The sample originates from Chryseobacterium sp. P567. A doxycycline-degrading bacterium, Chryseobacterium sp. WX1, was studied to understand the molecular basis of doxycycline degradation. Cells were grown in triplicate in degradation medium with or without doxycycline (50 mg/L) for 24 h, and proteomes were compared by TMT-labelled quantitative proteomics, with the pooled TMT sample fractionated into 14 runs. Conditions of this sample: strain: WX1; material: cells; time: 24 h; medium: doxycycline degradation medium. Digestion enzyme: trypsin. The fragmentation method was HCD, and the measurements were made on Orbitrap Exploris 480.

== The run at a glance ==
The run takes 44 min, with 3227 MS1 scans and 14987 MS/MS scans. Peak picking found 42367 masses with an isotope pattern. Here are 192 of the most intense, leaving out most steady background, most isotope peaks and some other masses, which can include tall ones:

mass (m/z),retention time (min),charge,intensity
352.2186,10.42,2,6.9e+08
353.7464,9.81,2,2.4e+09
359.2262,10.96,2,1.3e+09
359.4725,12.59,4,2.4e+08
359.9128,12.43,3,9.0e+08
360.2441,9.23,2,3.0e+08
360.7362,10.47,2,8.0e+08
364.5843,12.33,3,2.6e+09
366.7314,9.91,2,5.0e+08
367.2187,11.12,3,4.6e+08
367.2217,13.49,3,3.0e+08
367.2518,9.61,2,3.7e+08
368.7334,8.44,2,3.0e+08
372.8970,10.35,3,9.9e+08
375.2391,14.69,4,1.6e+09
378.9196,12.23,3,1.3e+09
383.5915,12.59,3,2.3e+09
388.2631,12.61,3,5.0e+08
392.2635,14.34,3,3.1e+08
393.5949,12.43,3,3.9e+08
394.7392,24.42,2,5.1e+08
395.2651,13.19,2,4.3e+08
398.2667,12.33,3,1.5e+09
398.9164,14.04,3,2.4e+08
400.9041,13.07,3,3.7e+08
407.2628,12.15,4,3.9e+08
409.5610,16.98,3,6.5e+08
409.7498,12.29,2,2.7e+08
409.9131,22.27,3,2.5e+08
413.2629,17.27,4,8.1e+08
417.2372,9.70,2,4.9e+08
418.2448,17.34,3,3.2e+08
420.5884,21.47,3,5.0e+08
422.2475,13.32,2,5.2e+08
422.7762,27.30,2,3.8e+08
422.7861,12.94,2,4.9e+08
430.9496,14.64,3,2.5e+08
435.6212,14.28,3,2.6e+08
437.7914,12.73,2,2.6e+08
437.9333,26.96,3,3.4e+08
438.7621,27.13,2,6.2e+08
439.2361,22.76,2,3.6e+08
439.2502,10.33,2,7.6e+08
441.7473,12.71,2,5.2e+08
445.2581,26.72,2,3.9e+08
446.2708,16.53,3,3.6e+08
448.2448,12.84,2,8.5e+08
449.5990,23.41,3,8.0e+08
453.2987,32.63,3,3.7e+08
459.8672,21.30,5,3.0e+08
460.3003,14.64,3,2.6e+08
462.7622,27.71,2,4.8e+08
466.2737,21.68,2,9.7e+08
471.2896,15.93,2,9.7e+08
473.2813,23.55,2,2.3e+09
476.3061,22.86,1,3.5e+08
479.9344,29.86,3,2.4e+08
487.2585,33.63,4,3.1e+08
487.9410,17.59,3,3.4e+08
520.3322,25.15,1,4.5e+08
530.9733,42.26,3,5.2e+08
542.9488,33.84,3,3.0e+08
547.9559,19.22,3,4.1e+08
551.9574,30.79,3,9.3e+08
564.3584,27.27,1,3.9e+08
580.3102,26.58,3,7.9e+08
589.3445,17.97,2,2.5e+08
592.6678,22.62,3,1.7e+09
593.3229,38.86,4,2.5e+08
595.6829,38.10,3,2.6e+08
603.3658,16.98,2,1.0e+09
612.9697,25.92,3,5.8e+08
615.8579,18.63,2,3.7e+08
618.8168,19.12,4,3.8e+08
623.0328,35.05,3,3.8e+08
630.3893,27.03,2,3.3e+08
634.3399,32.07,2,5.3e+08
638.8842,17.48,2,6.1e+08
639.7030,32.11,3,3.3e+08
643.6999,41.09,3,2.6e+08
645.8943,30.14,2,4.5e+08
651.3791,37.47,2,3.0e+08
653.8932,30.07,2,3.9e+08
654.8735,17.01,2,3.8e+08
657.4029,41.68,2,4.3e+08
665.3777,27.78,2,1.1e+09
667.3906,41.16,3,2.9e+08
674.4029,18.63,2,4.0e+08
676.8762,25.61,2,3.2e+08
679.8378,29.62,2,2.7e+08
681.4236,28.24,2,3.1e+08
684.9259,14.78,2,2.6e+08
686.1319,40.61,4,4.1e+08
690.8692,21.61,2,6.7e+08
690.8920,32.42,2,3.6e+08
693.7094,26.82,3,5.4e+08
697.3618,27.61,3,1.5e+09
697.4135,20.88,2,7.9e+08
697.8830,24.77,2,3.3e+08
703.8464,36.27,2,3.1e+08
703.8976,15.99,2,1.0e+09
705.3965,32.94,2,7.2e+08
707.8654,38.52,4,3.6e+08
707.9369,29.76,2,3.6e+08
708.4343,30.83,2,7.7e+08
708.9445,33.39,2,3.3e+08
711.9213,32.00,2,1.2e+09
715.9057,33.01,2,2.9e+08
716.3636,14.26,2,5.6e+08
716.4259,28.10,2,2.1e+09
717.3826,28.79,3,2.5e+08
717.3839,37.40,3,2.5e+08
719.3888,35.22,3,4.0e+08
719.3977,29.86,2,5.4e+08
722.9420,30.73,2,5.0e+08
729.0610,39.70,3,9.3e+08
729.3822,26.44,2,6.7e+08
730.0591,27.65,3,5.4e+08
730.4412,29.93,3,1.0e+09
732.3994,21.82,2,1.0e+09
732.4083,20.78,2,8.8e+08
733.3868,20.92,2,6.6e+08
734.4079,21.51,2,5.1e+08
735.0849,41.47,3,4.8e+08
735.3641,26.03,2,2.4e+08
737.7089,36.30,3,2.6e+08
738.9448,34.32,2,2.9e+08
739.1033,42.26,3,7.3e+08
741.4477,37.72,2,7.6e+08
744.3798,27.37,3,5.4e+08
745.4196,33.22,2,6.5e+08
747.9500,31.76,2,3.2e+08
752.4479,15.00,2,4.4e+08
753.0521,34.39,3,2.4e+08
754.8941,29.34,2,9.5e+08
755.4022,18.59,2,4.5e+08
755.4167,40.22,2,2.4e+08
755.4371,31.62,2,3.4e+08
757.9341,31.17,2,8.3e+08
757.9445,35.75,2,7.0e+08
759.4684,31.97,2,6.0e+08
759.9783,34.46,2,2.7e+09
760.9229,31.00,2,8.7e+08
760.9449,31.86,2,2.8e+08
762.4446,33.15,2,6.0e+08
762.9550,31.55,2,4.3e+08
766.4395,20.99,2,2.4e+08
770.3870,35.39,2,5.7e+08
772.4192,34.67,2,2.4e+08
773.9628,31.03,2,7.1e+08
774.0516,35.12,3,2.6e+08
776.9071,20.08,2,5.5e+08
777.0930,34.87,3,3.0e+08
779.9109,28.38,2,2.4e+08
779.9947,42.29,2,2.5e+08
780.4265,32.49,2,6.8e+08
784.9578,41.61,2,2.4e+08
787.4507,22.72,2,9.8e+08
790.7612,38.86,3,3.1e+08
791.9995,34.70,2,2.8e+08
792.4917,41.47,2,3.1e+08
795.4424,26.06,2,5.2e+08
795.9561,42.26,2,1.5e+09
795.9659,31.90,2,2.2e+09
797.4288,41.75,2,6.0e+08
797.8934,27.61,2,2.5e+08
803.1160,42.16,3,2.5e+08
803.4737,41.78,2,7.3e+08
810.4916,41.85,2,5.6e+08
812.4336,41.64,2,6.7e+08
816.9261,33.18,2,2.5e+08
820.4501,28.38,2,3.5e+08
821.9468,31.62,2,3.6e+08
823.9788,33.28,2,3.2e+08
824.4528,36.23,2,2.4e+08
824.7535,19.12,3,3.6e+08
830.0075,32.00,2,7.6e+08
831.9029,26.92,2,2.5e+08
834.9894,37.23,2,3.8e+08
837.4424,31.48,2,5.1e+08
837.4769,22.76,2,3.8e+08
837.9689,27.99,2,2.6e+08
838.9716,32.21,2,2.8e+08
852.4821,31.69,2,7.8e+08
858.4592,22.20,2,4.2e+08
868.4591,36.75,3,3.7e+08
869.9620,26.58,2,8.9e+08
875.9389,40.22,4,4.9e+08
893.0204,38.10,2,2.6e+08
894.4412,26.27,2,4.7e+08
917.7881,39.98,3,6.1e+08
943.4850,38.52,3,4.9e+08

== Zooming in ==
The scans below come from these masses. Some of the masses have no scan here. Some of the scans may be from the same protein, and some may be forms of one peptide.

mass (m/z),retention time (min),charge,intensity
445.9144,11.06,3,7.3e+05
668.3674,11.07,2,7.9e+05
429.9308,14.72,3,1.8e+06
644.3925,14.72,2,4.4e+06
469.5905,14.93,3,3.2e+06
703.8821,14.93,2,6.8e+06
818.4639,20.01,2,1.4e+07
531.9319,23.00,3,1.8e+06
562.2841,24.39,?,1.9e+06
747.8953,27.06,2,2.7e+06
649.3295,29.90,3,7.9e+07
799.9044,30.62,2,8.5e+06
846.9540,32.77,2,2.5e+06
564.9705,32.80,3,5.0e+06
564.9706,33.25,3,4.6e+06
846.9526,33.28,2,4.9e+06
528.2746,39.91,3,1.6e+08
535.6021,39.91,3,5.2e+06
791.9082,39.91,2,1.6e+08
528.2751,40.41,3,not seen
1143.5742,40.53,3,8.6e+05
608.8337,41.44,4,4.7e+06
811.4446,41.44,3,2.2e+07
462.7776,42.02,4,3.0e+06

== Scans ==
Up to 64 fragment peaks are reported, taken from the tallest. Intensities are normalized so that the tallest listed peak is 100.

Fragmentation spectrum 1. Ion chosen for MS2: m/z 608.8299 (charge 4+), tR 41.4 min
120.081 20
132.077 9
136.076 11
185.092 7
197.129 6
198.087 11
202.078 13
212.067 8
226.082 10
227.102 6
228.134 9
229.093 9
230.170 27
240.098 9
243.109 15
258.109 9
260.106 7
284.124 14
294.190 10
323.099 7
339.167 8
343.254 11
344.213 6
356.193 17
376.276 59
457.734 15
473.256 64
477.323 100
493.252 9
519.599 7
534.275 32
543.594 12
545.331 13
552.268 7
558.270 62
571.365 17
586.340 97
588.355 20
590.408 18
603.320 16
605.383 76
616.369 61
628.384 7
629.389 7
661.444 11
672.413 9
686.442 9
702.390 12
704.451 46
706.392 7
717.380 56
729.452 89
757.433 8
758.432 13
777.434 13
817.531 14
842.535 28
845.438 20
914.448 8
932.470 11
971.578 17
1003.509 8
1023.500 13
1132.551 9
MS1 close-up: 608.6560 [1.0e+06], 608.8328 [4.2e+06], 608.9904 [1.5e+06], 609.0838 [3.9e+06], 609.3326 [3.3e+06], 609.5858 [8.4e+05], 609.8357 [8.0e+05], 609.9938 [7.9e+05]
Assignment: (tmt)-NEIMQSAEQLNQLVQTK(tmt)
Est. probability: 90%
Source protein: TolC family protein (EU348_02265, A0A411DI96, Chryseobacterium indologenes)
Annotated peaks:
376.28 y1
477.32 y2
605.38 y3
704.45 y4
817.53 y5
344.21 b1
473.26 b2
586.34 b3
717.38 b4
845.44 b5
932.47 b6
1003.51 b7
1132.55 b8
588.36 y3-NH3
294.19 y3-H2O^2+
686.44 y4-H2O
228.13 int LN
240.10 int EQ-H2O
243.11 int NQ
258.11 int EQ
260.11 int MQ
356.19 int QLN
230.17 whole tag

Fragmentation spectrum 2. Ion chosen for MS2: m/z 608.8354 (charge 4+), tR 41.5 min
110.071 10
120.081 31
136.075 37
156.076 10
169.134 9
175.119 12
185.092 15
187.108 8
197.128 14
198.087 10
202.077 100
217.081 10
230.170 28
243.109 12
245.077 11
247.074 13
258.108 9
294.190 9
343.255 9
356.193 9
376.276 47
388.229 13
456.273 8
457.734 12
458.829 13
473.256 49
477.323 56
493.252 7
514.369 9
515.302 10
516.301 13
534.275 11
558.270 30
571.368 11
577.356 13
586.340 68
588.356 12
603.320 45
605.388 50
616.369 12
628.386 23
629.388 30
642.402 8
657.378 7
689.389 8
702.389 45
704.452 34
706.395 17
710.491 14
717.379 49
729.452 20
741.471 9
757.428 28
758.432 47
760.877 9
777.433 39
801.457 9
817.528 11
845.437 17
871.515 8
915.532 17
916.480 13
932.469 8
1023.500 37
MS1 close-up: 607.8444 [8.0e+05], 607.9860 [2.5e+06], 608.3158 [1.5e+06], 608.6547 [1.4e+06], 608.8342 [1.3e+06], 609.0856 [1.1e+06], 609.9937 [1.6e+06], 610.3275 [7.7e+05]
The same precursor as scan 1 and at about the same time. Recurring here: scan 1's b4, b5, b6, y1, y2, y3, y4 and y5.
Assignment: (tmt)-NEIMQSAEQLNQLVQTK(tmt)
Est. probability: 99%
Source protein: TolC family protein (EU348_02265, A0A411DI96, Chryseobacterium indologenes)
Annotated peaks:
376.28 y1
477.32 y2
605.39 y3
704.45 y4
817.53 y5
473.26 b2
586.34 b3
717.38 b4
845.44 b5
932.47 b6
588.36 y3-NH3
294.19 y3-H2O^2+
689.39 a4
356.19 int QLN
230.17 whole tag

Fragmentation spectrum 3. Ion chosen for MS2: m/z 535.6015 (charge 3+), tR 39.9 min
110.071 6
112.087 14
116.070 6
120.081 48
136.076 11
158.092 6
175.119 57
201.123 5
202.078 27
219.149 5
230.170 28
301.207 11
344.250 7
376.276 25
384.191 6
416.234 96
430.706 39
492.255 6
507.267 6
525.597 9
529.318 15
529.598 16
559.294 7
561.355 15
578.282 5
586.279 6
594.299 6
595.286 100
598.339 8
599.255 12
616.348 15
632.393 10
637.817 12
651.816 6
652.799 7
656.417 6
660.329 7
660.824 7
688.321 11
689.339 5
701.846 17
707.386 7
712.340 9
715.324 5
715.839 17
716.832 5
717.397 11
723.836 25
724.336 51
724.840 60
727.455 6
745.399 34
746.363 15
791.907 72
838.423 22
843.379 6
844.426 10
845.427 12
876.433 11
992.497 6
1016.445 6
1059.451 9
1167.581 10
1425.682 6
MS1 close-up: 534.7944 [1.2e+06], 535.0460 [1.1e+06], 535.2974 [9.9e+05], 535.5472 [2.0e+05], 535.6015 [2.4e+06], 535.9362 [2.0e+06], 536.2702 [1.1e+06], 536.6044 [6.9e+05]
Assignment: (tmt)-ADISEMLSGFQR, carrying a sodium ion in place of a proton (+21.982 Da) at an undetermined site
Est. probability: 90%
Source protein: Transketolase (EU348_10100, A0A411DMD5, Chryseobacterium indologenes)
Annotated peaks:
175.12 y1
507.27 y4
594.30 y5
707.39 y6
838.42 y7
595.29 y10^2+
652.80 y11^2+
301.21 b1
416.23 b2
529.32 b3
616.35 b4
158.09 y1-NH3
1059.45 y9-NH3
586.28 y10-H2O^2+
598.34 b4-H2O
529.60 p-H2O^3+
112.09 immonium R-NH3
120.08 immonium F
230.17 whole tag

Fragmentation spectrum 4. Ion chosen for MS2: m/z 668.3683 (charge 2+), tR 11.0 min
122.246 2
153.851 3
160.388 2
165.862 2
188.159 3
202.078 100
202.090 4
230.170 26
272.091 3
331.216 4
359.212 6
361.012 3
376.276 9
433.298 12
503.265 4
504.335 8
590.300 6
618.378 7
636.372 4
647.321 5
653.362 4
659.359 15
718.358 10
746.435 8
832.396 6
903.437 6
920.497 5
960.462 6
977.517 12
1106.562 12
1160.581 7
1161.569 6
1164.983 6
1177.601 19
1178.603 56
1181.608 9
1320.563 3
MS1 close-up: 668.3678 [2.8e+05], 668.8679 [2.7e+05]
Assignment: (tmt)-EGSSGANAGK(tmt)
Est. probability: 99%
Source protein: DUF4266 domain-containing protein (EG352_07670, A0AAD1DV05, Chryseobacterium indologenes)
Annotated peaks:
376.28 y1
433.30 y2
504.34 y3
618.38 y4
746.44 y6
920.50 y8
977.52 y9
359.21 b1
503.27 b3
590.30 b4
647.32 b5
718.36 b6
832.40 b7
903.44 b8
960.46 b9
331.22 a1
659.36 p-H2O^2+
230.17 whole tag

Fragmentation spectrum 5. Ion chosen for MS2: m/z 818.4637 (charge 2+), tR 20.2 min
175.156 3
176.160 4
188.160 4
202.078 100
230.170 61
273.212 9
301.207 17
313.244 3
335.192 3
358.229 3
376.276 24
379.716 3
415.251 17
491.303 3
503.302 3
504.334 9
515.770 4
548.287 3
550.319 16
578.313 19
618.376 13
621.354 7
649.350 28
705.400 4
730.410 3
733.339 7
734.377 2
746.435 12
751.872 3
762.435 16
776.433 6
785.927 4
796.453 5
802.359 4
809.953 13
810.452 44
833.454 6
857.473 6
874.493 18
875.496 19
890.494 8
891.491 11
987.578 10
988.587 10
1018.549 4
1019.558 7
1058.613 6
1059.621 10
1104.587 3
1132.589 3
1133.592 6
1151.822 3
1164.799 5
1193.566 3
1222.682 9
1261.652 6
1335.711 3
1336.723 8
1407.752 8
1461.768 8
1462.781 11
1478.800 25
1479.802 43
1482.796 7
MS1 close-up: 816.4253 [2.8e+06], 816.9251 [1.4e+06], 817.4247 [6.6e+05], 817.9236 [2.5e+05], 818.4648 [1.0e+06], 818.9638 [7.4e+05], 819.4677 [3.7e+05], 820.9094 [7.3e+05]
Assignment: (tmt)-ANYAIQQNQK(tmt)
Est. probability: 99%
Source protein: TolC family protein (EU348_02265, A0A411DI96, Chryseobacterium indologenes)
Annotated peaks:
376.28 y1
504.33 y2
618.38 y3
746.44 y4
874.49 y5
987.58 y6
1058.61 y7
1335.71 y9
301.21 b1
415.25 b2
578.31 b3
649.35 b4
762.44 b5
890.49 b6
1018.55 b7
1132.59 b8
857.47 y5-NH3
273.21 a1
550.32 a3
621.35 a4
809.95 p-NH3^2+
230.17 whole tag
875.50 y5 isotope
988.59 y6 isotope

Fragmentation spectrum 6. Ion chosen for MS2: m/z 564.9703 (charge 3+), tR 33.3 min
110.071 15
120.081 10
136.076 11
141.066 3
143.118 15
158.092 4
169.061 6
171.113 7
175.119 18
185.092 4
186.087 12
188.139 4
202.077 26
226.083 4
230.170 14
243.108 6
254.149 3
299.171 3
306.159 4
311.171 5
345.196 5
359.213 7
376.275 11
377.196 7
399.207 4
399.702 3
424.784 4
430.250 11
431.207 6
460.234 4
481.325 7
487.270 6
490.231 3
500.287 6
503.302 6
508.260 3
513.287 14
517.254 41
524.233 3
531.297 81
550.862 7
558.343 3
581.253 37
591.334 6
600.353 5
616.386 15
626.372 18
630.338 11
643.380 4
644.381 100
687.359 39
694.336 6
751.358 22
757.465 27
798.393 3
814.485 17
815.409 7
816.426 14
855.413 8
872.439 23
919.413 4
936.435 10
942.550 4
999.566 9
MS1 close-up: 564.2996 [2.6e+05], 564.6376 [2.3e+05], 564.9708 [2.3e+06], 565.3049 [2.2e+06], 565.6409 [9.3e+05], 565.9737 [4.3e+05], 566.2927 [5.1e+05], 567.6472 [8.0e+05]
Assignment: (tmt)-EATILGQGIGM(ox)AMR
Est. probability: 99%
Source protein: Transketolase (EU348_10100, A0A411DMD5, Chryseobacterium indologenes)
Annotated peaks:
175.12 y1
306.16 y2
377.20 y3
524.23 y4
581.25 y5
694.34 y6
751.36 y7
936.44 y9
359.21 b1
430.25 b2
531.30 b3
644.38 b4
757.47 b5
814.49 b6
942.55 b7
999.57 b8
158.09 y1-NH3
460.23 y4-CH4SO
517.25 y5-CH4SO
630.34 y6-CH4SO
687.36 y7-CH4SO
872.44 y9-CH4SO
919.41 y9-NH3
513.29 b3-H2O
626.37 b4-H2O
503.30 a3
616.39 a4
143.12 int LG-CO
171.11 int LG
186.09 int GQ
243.11 int GQG
299.17 int LGQ
230.17 whole tag

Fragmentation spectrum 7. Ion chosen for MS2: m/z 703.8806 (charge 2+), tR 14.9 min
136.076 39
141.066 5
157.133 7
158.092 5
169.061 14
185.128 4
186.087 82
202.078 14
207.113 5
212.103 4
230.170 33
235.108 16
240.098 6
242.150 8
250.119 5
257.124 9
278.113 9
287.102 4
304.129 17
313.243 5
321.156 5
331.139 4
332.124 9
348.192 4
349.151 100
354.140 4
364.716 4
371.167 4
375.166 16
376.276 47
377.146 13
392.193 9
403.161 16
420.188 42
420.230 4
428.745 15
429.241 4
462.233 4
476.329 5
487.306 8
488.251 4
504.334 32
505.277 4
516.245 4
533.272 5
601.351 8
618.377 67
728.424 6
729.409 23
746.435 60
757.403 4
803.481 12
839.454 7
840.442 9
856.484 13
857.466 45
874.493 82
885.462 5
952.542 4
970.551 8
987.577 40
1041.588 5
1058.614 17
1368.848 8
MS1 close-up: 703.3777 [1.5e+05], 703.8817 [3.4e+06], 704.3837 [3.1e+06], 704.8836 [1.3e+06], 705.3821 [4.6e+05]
Against scan 5, this peptide measures about 229.17 Da lighter. Recurring here: that scan's y1, y2, y3, y4, y5, y6 and y7. Shifted by that mass: scan 5's b2 to 186.09, b3 to 349.15, b4 to 420.19, b5 to 533.27.
Assignment: ANYAIQQNQK(tmt)
Est. probability: 99%
Source protein: TolC family protein (EU348_02265, A0A411DI96, Chryseobacterium indologenes)
Annotated peaks:
376.28 y1
504.33 y2
618.38 y3
746.44 y4
874.49 y5
987.58 y6
1058.61 y7
186.09 b2
349.15 b3
420.19 b4
533.27 b5
487.31 y2-NH3
601.35 y3-NH3
728.42 y4-H2O
729.41 y4-NH3
857.47 y5-NH3
429.24 y5-NH3^2+
970.55 y6-NH3
1041.59 y7-NH3
169.06 b2-NH3
331.14 b3-H2O
332.12 b3-NH3
403.16 b4-NH3
516.25 b5-NH3
158.09 a2
321.16 a3
392.19 a4
505.28 a5
157.13 int AI-CO
185.13 int AI
207.11 int YA-CO
235.11 int YA
242.15 int IQ
250.12 int NY-CO
257.12 int QQ
278.11 int NY
348.19 int YAI
371.17 int QQN
462.23 int NYAI
136.08 immonium Y
230.17 whole tag

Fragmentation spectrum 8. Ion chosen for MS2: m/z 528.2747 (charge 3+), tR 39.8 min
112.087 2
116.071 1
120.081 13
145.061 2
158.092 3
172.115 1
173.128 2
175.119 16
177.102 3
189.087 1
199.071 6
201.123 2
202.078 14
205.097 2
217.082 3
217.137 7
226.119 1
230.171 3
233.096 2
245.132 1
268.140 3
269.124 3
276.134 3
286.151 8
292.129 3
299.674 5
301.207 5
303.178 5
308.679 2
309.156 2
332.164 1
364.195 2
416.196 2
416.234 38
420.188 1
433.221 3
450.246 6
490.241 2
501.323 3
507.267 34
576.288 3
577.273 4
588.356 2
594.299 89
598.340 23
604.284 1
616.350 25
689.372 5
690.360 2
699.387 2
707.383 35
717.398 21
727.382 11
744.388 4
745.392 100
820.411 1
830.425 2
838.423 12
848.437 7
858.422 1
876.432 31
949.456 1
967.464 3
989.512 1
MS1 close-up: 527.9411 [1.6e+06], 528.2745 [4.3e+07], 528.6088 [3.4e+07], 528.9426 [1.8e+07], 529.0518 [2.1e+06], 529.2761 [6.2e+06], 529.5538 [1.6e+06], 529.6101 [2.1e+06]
Compared with scan 3, the neutral mass is about 21.98 Da lighter. Recurring here: scan 3's b1, b2, b4, y1, y4, y5, y6 and y7.
Assignment: (tmt)-ADISEMLSGFQR
Est. probability: 99%
Source protein: Transketolase (EU348_10100, A0A411DMD5, Chryseobacterium indologenes)
Annotated peaks:
175.12 y1
303.18 y2
450.25 y3
507.27 y4
594.30 y5
707.38 y6
838.42 y7
967.46 y8
301.21 b1
416.23 b2
616.35 b4
745.39 b5
876.43 b6
989.51 b7
158.09 y1-NH3
286.15 y2-NH3
433.22 y3-NH3
490.24 y4-NH3
576.29 y5-H2O
577.27 y5-NH3
689.37 y6-H2O
690.36 y6-NH3
820.41 y7-H2O
949.46 y8-H2O
598.34 b4-H2O
727.38 b5-H2O
858.42 b6-H2O
501.32 a3
588.36 a4
717.40 a5
848.44 a6
145.06 int SG
173.13 int IS-CO
177.10 int GF-CO
189.09 int SE-CO
199.07 int SE-H2O
201.12 int IS
205.10 int GF
217.08 int SE
217.14 int ML-CO
245.13 int ML
276.13 int FQ
292.13 int SGF
332.16 int MLS
420.19 int SGFQ
112.09 immonium R-NH3
120.08 immonium F
230.17 whole tag

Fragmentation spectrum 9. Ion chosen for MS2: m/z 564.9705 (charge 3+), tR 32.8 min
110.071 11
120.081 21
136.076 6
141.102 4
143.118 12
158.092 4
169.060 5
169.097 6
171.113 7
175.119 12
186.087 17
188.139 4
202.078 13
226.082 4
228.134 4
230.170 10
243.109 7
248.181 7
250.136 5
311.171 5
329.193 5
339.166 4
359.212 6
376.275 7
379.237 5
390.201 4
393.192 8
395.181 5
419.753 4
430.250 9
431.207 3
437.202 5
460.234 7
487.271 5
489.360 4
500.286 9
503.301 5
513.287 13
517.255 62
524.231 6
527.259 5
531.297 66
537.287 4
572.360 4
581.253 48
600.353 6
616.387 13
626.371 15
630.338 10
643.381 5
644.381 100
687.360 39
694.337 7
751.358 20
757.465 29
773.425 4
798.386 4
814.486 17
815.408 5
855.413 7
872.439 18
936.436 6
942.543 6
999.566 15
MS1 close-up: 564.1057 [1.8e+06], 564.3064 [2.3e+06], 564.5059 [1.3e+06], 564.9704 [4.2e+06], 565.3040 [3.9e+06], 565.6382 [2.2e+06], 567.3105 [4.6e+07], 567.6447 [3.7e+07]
The same precursor as scan 6. A modification may sit on another residue here, which would move the fragments between the two sites. The peaks in common include scan 6's b7, b8, y1, y4, y5, y6, y7 and y9.
Assignment: (tmt)-EATILGQGIGMAM(ox)R
Est. probability: 95%
Source protein: Transketolase (EU348_10100, A0A411DMD5, Chryseobacterium indologenes)
Annotated peaks:
175.12 y1
393.19 y3
524.23 y4
581.25 y5
694.34 y6
751.36 y7
936.44 y9
359.21 b1
430.25 b2
531.30 b3
644.38 b4
757.47 b5
814.49 b6
942.54 b7
999.57 b8
158.09 y1-NH3
329.19 y3-CH4SO
460.23 y4-CH4SO
517.26 y5-CH4SO
630.34 y6-CH4SO
687.36 y7-CH4SO
872.44 y9-CH4SO
513.29 b3-H2O
626.37 b4-H2O
503.30 a3
616.39 a4
143.12 int LG-CO
171.11 int LG
186.09 int GQ
228.13 int GIG
243.11 int GQG
230.17 whole tag

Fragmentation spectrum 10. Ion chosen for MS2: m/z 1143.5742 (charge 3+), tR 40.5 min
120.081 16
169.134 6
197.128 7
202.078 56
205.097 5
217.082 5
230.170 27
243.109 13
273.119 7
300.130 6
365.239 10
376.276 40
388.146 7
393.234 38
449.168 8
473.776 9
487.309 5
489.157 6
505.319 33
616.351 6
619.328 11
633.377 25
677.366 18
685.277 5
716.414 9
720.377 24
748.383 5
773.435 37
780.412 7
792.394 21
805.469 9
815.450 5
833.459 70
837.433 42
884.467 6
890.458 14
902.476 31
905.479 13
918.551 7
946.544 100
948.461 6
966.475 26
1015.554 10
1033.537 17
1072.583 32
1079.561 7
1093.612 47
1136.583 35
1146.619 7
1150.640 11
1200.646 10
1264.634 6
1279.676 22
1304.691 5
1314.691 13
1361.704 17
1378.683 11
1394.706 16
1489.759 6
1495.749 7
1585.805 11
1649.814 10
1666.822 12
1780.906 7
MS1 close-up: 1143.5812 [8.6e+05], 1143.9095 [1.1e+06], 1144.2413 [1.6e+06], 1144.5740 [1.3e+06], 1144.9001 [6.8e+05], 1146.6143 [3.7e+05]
Assignment: (tmt)-YPETLIFGEDTGNIGDVNQGLEGM(ox)QEK(tmt)
Est. probability: 99%
Source protein: Transketolase (EU348_10100, A0A411DMD5, Chryseobacterium indologenes)
Annotated peaks:
376.28 y1
505.32 y2
633.38 y3
780.41 y4
837.43 y5
966.48 y6
1079.56 y7
1136.58 y8
1264.63 y9
1378.68 y10
1649.81 y13
393.23 b1
619.33 b3
720.38 b4
833.46 b5
946.54 b6
1093.61 b7
1150.64 b8
1279.68 b9
1394.71 b10
1495.75 b11
1666.82 b13
487.31 y2-H2O
616.35 y3-NH3
716.41 y4-CH4SO
773.44 y5-CH4SO
902.48 y6-CH4SO
948.46 y6-H2O
1072.58 y8-CH4SO
1200.65 y9-CH4SO
1314.69 y10-CH4SO
1585.81 y13-CH4SO
815.45 b5-H2O
365.24 a1
805.47 a5
918.55 a6
205.10 int FG
217.08 int DT
243.11 int NQ
273.12 int TGN
300.13 int NQG
388.15 int DTGN
449.17 int FGED
120.08 immonium F
230.17 whole tag

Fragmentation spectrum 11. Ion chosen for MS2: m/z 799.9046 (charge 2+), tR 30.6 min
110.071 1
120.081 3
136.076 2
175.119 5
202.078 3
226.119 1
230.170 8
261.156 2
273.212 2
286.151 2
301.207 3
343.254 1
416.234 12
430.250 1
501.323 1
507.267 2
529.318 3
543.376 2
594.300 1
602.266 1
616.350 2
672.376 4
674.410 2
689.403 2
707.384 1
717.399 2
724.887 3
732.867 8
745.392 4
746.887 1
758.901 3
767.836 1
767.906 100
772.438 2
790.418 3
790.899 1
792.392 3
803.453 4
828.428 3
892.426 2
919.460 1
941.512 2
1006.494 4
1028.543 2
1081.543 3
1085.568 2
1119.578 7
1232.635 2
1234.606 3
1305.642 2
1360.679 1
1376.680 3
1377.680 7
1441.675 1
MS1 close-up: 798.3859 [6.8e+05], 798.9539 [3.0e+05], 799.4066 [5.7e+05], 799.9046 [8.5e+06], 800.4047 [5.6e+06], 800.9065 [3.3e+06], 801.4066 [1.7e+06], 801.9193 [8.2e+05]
Compared with scan 8, the neutral mass is about 15.99 Da heavier. The peaks in common include that scan's b1, b2, b4, b5, y1, y4, y5 and y6. Shifted by that mass: scan 8's b6 to 892.43.
Assignment: (tmt)-ADISEM(ox)LSGFQR
Est. probability: 99%
Source protein: Transketolase (EU348_10100, A0A411DMD5, Chryseobacterium indologenes)
Annotated peaks:
175.12 y1
507.27 y4
594.30 y5
707.38 y6
301.21 b1
416.23 b2
529.32 b3
616.35 b4
745.39 b5
892.43 b6
286.15 y2-NH3
790.42 y7-CH4SO
919.46 y8-CH4SO
1006.49 y9-CH4SO
1119.58 y10-CH4SO
1234.61 y11-CH4SO
828.43 b6-CH4SO
941.51 b7-CH4SO
1028.54 b8-CH4SO
1085.57 b9-CH4SO
1232.64 b10-CH4SO
273.21 a1
501.32 a3
717.40 a5
767.91 p-CH4SO^2+
790.90 p-H2O^2+
120.08 immonium F
230.17 whole tag

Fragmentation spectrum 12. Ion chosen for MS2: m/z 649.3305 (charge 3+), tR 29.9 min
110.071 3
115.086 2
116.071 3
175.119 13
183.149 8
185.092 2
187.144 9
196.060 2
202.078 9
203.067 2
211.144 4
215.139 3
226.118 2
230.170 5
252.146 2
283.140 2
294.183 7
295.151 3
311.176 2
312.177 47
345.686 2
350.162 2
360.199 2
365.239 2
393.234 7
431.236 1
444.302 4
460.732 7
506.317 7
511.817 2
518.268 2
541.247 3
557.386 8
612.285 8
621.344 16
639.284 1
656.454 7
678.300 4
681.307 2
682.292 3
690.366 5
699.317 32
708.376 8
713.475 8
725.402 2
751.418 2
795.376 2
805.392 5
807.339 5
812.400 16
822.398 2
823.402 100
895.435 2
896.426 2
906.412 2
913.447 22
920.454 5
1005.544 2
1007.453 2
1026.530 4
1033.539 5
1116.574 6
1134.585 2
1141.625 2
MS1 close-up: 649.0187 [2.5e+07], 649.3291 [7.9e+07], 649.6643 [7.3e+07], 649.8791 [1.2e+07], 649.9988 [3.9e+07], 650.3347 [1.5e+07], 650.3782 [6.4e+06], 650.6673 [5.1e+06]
Assignment: (tmt)-YLDSDPLTISANDHR
Est. probability: 99%
Source protein: Transketolase (EU348_10100, A0A411DMD5, Chryseobacterium indologenes)
Annotated peaks:
175.12 y1
312.18 y2
541.25 y4
612.29 y5
699.32 y6
350.16 y6^2+
812.40 y7
913.45 y8
1026.53 y9
393.23 b1
506.32 b2
621.34 b3
708.38 b4
823.40 b5
920.45 b6
1033.54 b7
1134.59 b8
295.15 y2-NH3
681.31 y6-H2O
682.29 y6-NH3
795.38 y7-NH3
895.44 y8-H2O
896.43 y8-NH3
690.37 b4-H2O
805.39 b5-H2O
1116.57 b8-H2O
365.24 a1
1005.54 a7
183.15 int PL-CO
187.14 int LT-CO
203.07 int DS
211.14 int PL
215.14 int LT
110.07 immonium H
230.17 whole tag

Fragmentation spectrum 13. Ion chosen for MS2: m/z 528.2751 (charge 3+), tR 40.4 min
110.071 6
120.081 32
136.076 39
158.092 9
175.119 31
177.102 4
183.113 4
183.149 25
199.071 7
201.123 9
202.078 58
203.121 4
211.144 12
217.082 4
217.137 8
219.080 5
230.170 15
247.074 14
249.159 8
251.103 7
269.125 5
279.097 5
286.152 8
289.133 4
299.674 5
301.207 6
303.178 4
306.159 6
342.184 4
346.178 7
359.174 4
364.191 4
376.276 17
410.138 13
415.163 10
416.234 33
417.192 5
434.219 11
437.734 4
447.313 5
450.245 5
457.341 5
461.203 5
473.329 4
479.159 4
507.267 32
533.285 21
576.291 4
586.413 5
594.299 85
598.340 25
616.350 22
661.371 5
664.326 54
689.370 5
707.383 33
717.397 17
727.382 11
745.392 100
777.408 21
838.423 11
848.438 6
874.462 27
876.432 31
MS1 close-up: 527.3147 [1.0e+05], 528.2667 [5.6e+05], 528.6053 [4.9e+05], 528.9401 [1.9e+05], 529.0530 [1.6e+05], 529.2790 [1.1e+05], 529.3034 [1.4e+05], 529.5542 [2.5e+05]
The same precursor as scan 8. Recurring here: scan 8's b6, y1, y2, y3, y4, y5, y6 and y7.
Assignment: (tmt)-ADISEMLSGFQR
Est. probability: 99%
Source protein: Transketolase (EU348_10100, A0A411DMD5, Chryseobacterium indologenes)
Annotated peaks:
175.12 y1
303.18 y2
450.25 y3
507.27 y4
594.30 y5
707.38 y6
838.42 y7
301.21 b1
416.23 b2
616.35 b4
745.39 b5
876.43 b6
158.09 y1-NH3
286.15 y2-NH3
576.29 y5-H2O
689.37 y6-H2O
598.34 b4-H2O
727.38 b5-H2O
717.40 a5
848.44 a6
183.11 int IS-H2O
199.07 int SE-H2O
201.12 int IS
217.08 int SE
461.20 int ISEM
120.08 immonium F
230.17 whole tag

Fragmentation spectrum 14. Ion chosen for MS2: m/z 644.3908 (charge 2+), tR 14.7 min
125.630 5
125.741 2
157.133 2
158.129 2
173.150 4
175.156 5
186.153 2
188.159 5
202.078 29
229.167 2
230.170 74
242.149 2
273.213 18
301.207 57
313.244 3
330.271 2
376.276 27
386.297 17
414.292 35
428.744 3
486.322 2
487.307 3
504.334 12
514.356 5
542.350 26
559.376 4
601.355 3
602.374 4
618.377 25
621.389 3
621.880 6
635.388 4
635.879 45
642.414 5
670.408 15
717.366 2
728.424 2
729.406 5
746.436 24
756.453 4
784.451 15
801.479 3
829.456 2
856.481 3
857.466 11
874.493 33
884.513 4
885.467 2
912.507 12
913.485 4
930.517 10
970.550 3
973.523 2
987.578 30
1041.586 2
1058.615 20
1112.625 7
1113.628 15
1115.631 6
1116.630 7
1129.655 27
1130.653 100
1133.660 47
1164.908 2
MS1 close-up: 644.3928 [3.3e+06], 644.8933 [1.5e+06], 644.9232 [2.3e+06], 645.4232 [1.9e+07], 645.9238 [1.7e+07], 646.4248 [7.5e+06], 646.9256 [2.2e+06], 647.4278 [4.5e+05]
Relative to scan 7, this peptide measures about 118.98 Da lighter. Recurring here: scan 7's y1, y2, y3, y4, y5 and y6. Shifted by that mass: that scan's b4 to 301.21 (b1 here), b5 to 414.29 (b2 here).
Assignment: (tmt)-AIQQNQK(tmt)
Est. probability: 99%
Source protein: TolC family protein (EU348_02265, A0A411DI96, Chryseobacterium indologenes)
Annotated peaks:
376.28 y1
504.33 y2
618.38 y3
746.44 y4
874.49 y5
987.58 y6
301.21 b1
414.29 b2
542.35 b3
670.41 b4
784.45 b5
912.51 b6
486.32 y2-H2O
487.31 y2-NH3
601.36 y3-NH3
728.42 y4-H2O
729.41 y4-NH3
857.47 y5-NH3
970.55 y6-NH3
273.21 a1
386.30 a2
514.36 a3
642.41 a4
756.45 a5
884.51 a6
635.39 p-H2O^2+
635.88 p-NH3^2+
242.15 int IQ
230.17 whole tag

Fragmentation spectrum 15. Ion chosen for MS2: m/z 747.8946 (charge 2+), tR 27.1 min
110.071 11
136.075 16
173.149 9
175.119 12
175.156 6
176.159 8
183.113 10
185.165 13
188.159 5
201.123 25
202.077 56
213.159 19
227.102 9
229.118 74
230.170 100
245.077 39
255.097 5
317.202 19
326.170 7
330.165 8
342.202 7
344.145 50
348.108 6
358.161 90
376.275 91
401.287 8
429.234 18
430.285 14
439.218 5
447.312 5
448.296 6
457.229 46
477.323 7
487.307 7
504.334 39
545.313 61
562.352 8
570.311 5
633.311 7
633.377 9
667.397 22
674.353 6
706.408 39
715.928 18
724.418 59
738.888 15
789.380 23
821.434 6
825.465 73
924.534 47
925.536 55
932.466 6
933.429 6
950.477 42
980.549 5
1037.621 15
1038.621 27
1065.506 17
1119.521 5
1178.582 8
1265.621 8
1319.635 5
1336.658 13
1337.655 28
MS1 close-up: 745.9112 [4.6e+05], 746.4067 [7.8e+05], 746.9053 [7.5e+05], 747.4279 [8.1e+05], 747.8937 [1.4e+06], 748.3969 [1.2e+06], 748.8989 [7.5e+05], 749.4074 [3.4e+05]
Assignment: (tmt)-SLN(deam)EDGSWK(tmt)
Est. probability: 99%
Source protein: a variant or close relative of Transketolase (EU348_10100, A0A411DMD5, Chryseobacterium indologenes)
Annotated peaks:
376.28 y1
562.35 y2
706.41 y4
821.43 y5
950.48 y6
1065.51 y7
1178.58 y8
317.20 b1
430.29 b2
545.31 b3
674.35 b4
789.38 b5
933.43 b7
1119.52 b8
932.47 y6-H2O
738.89 p-H2O^2+
358.16 int LN(deam)E
230.17 whole tag

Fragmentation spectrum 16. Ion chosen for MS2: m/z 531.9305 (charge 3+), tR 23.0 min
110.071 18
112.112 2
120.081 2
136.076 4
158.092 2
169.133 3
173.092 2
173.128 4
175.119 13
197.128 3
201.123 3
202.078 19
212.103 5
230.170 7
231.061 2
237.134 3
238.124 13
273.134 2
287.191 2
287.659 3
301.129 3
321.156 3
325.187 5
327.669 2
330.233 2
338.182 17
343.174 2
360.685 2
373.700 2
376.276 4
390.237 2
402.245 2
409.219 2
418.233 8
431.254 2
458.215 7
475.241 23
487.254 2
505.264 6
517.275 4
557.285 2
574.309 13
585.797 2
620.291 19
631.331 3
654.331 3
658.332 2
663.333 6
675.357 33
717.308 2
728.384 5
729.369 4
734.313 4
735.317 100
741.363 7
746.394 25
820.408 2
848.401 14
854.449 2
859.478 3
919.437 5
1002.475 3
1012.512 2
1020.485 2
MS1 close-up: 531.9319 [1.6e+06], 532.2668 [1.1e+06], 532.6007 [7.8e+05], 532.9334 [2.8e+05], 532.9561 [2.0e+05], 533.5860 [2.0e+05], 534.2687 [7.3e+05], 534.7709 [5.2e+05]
Assignment: (tmt)-GMSDDLATVHYR
Est. probability: 90%
Source protein: Transketolase (EU348_10100, A0A411DMD5, Chryseobacterium indologenes)
Annotated peaks:
175.12 y1
338.18 y2
475.24 y3
238.12 y3^2+
574.31 y4
287.66 y4^2+
675.36 y5
746.39 y6
373.70 y6^2+
859.48 y7
287.19 b1
418.23 b2
505.26 b3
620.29 b4
735.32 b5
848.40 b6
919.44 b7
1020.49 b8
158.09 y1-NH3
321.16 y2-NH3
458.22 y3-NH3
557.29 y4-NH3
658.33 y5-NH3
728.38 y6-H2O
729.37 y6-NH3
487.25 b3-H2O
717.31 b5-H2O
1002.48 b8-H2O
390.24 a2
820.41 a6
173.09 int AT
173.13 int TV-CO
201.12 int TV
231.06 int DD
237.13 int VH
273.13 int HY-CO
301.13 int HY
409.22 int ATVH
110.07 immonium H
136.08 immonium Y
230.17 whole tag

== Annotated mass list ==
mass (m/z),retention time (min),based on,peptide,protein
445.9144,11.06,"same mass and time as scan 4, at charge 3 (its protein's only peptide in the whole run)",(tmt)-EGSSGANAGK(tmt),DUF4266 domain-containing protein (A0AAD1DV05) (rests on one peptide)
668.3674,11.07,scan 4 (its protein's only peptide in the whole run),(tmt)-EGSSGANAGK(tmt),DUF4266 domain-containing protein (A0AAD1DV05) (rests on one peptide)
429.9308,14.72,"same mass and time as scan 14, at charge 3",(tmt)-AIQQNQK(tmt),TolC family protein (A0A411DI96)
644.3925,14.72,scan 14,(tmt)-AIQQNQK(tmt),TolC family protein (A0A411DI96)
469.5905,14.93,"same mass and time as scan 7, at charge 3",ANYAIQQNQK(tmt),TolC family protein (A0A411DI96)
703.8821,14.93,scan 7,ANYAIQQNQK(tmt),TolC family protein (A0A411DI96)
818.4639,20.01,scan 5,(tmt)-ANYAIQQNQK(tmt),TolC family protein (A0A411DI96)
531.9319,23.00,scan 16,(tmt)-GMSDDLATVHYR,Transketolase (A0A411DMD5)
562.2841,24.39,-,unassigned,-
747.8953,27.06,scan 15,(tmt)-SLN(deam)EDGSWK(tmt),a variant or close relative of Transketolase (A0A411DMD5)
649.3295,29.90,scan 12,(tmt)-YLDSDPLTISANDHR,Transketolase (A0A411DMD5)
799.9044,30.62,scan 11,(tmt)-ADISEM(ox)LSGFQR,Transketolase (A0A411DMD5)
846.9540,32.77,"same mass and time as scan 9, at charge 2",(tmt)-EATILGQGIGMAM(ox)R,Transketolase (A0A411DMD5)
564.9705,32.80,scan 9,(tmt)-EATILGQGIGMAM(ox)R,Transketolase (A0A411DMD5)
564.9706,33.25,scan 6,(tmt)-EATILGQGIGM(ox)AMR,Transketolase (A0A411DMD5)
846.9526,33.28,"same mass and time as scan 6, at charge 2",(tmt)-EATILGQGIGM(ox)AMR,Transketolase (A0A411DMD5)
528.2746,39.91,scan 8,(tmt)-ADISEMLSGFQR,Transketolase (A0A411DMD5)
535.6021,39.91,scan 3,(tmt)-ADISEMLSGFQR with a sodium ion in place of a proton (+21.982 Da) (unlocalised),Transketolase (A0A411DMD5)
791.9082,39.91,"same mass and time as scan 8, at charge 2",(tmt)-ADISEMLSGFQR,Transketolase (A0A411DMD5)
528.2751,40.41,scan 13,(tmt)-ADISEMLSGFQR,Transketolase (A0A411DMD5)
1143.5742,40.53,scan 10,(tmt)-YPETLIFGEDTGNIGDVNQGLEGM(ox)QEK(tmt),Transketolase (A0A411DMD5)
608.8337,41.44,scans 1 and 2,(tmt)-NEIMQSAEQLNQLVQTK(tmt),TolC family protein (A0A411DI96)
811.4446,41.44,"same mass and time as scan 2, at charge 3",(tmt)-NEIMQSAEQLNQLVQTK(tmt),TolC family protein (A0A411DI96)
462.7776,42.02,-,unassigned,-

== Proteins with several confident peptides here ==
- Scans 1, 2, 5, 7 and 14: 3 peptides of TolC family protein (EU348_02265, A0A411DI96, Chryseobacterium indologenes). These scans cover residues 307-316 and 394-410 of its 413 residues.
- Scans 3, 6, 8, 9, 10, 11, 12, 13, 15 and 16: 6 peptides of Transketolase (EU348_10100, A0A411DMD5, Chryseobacterium indologenes) or of its close relatives.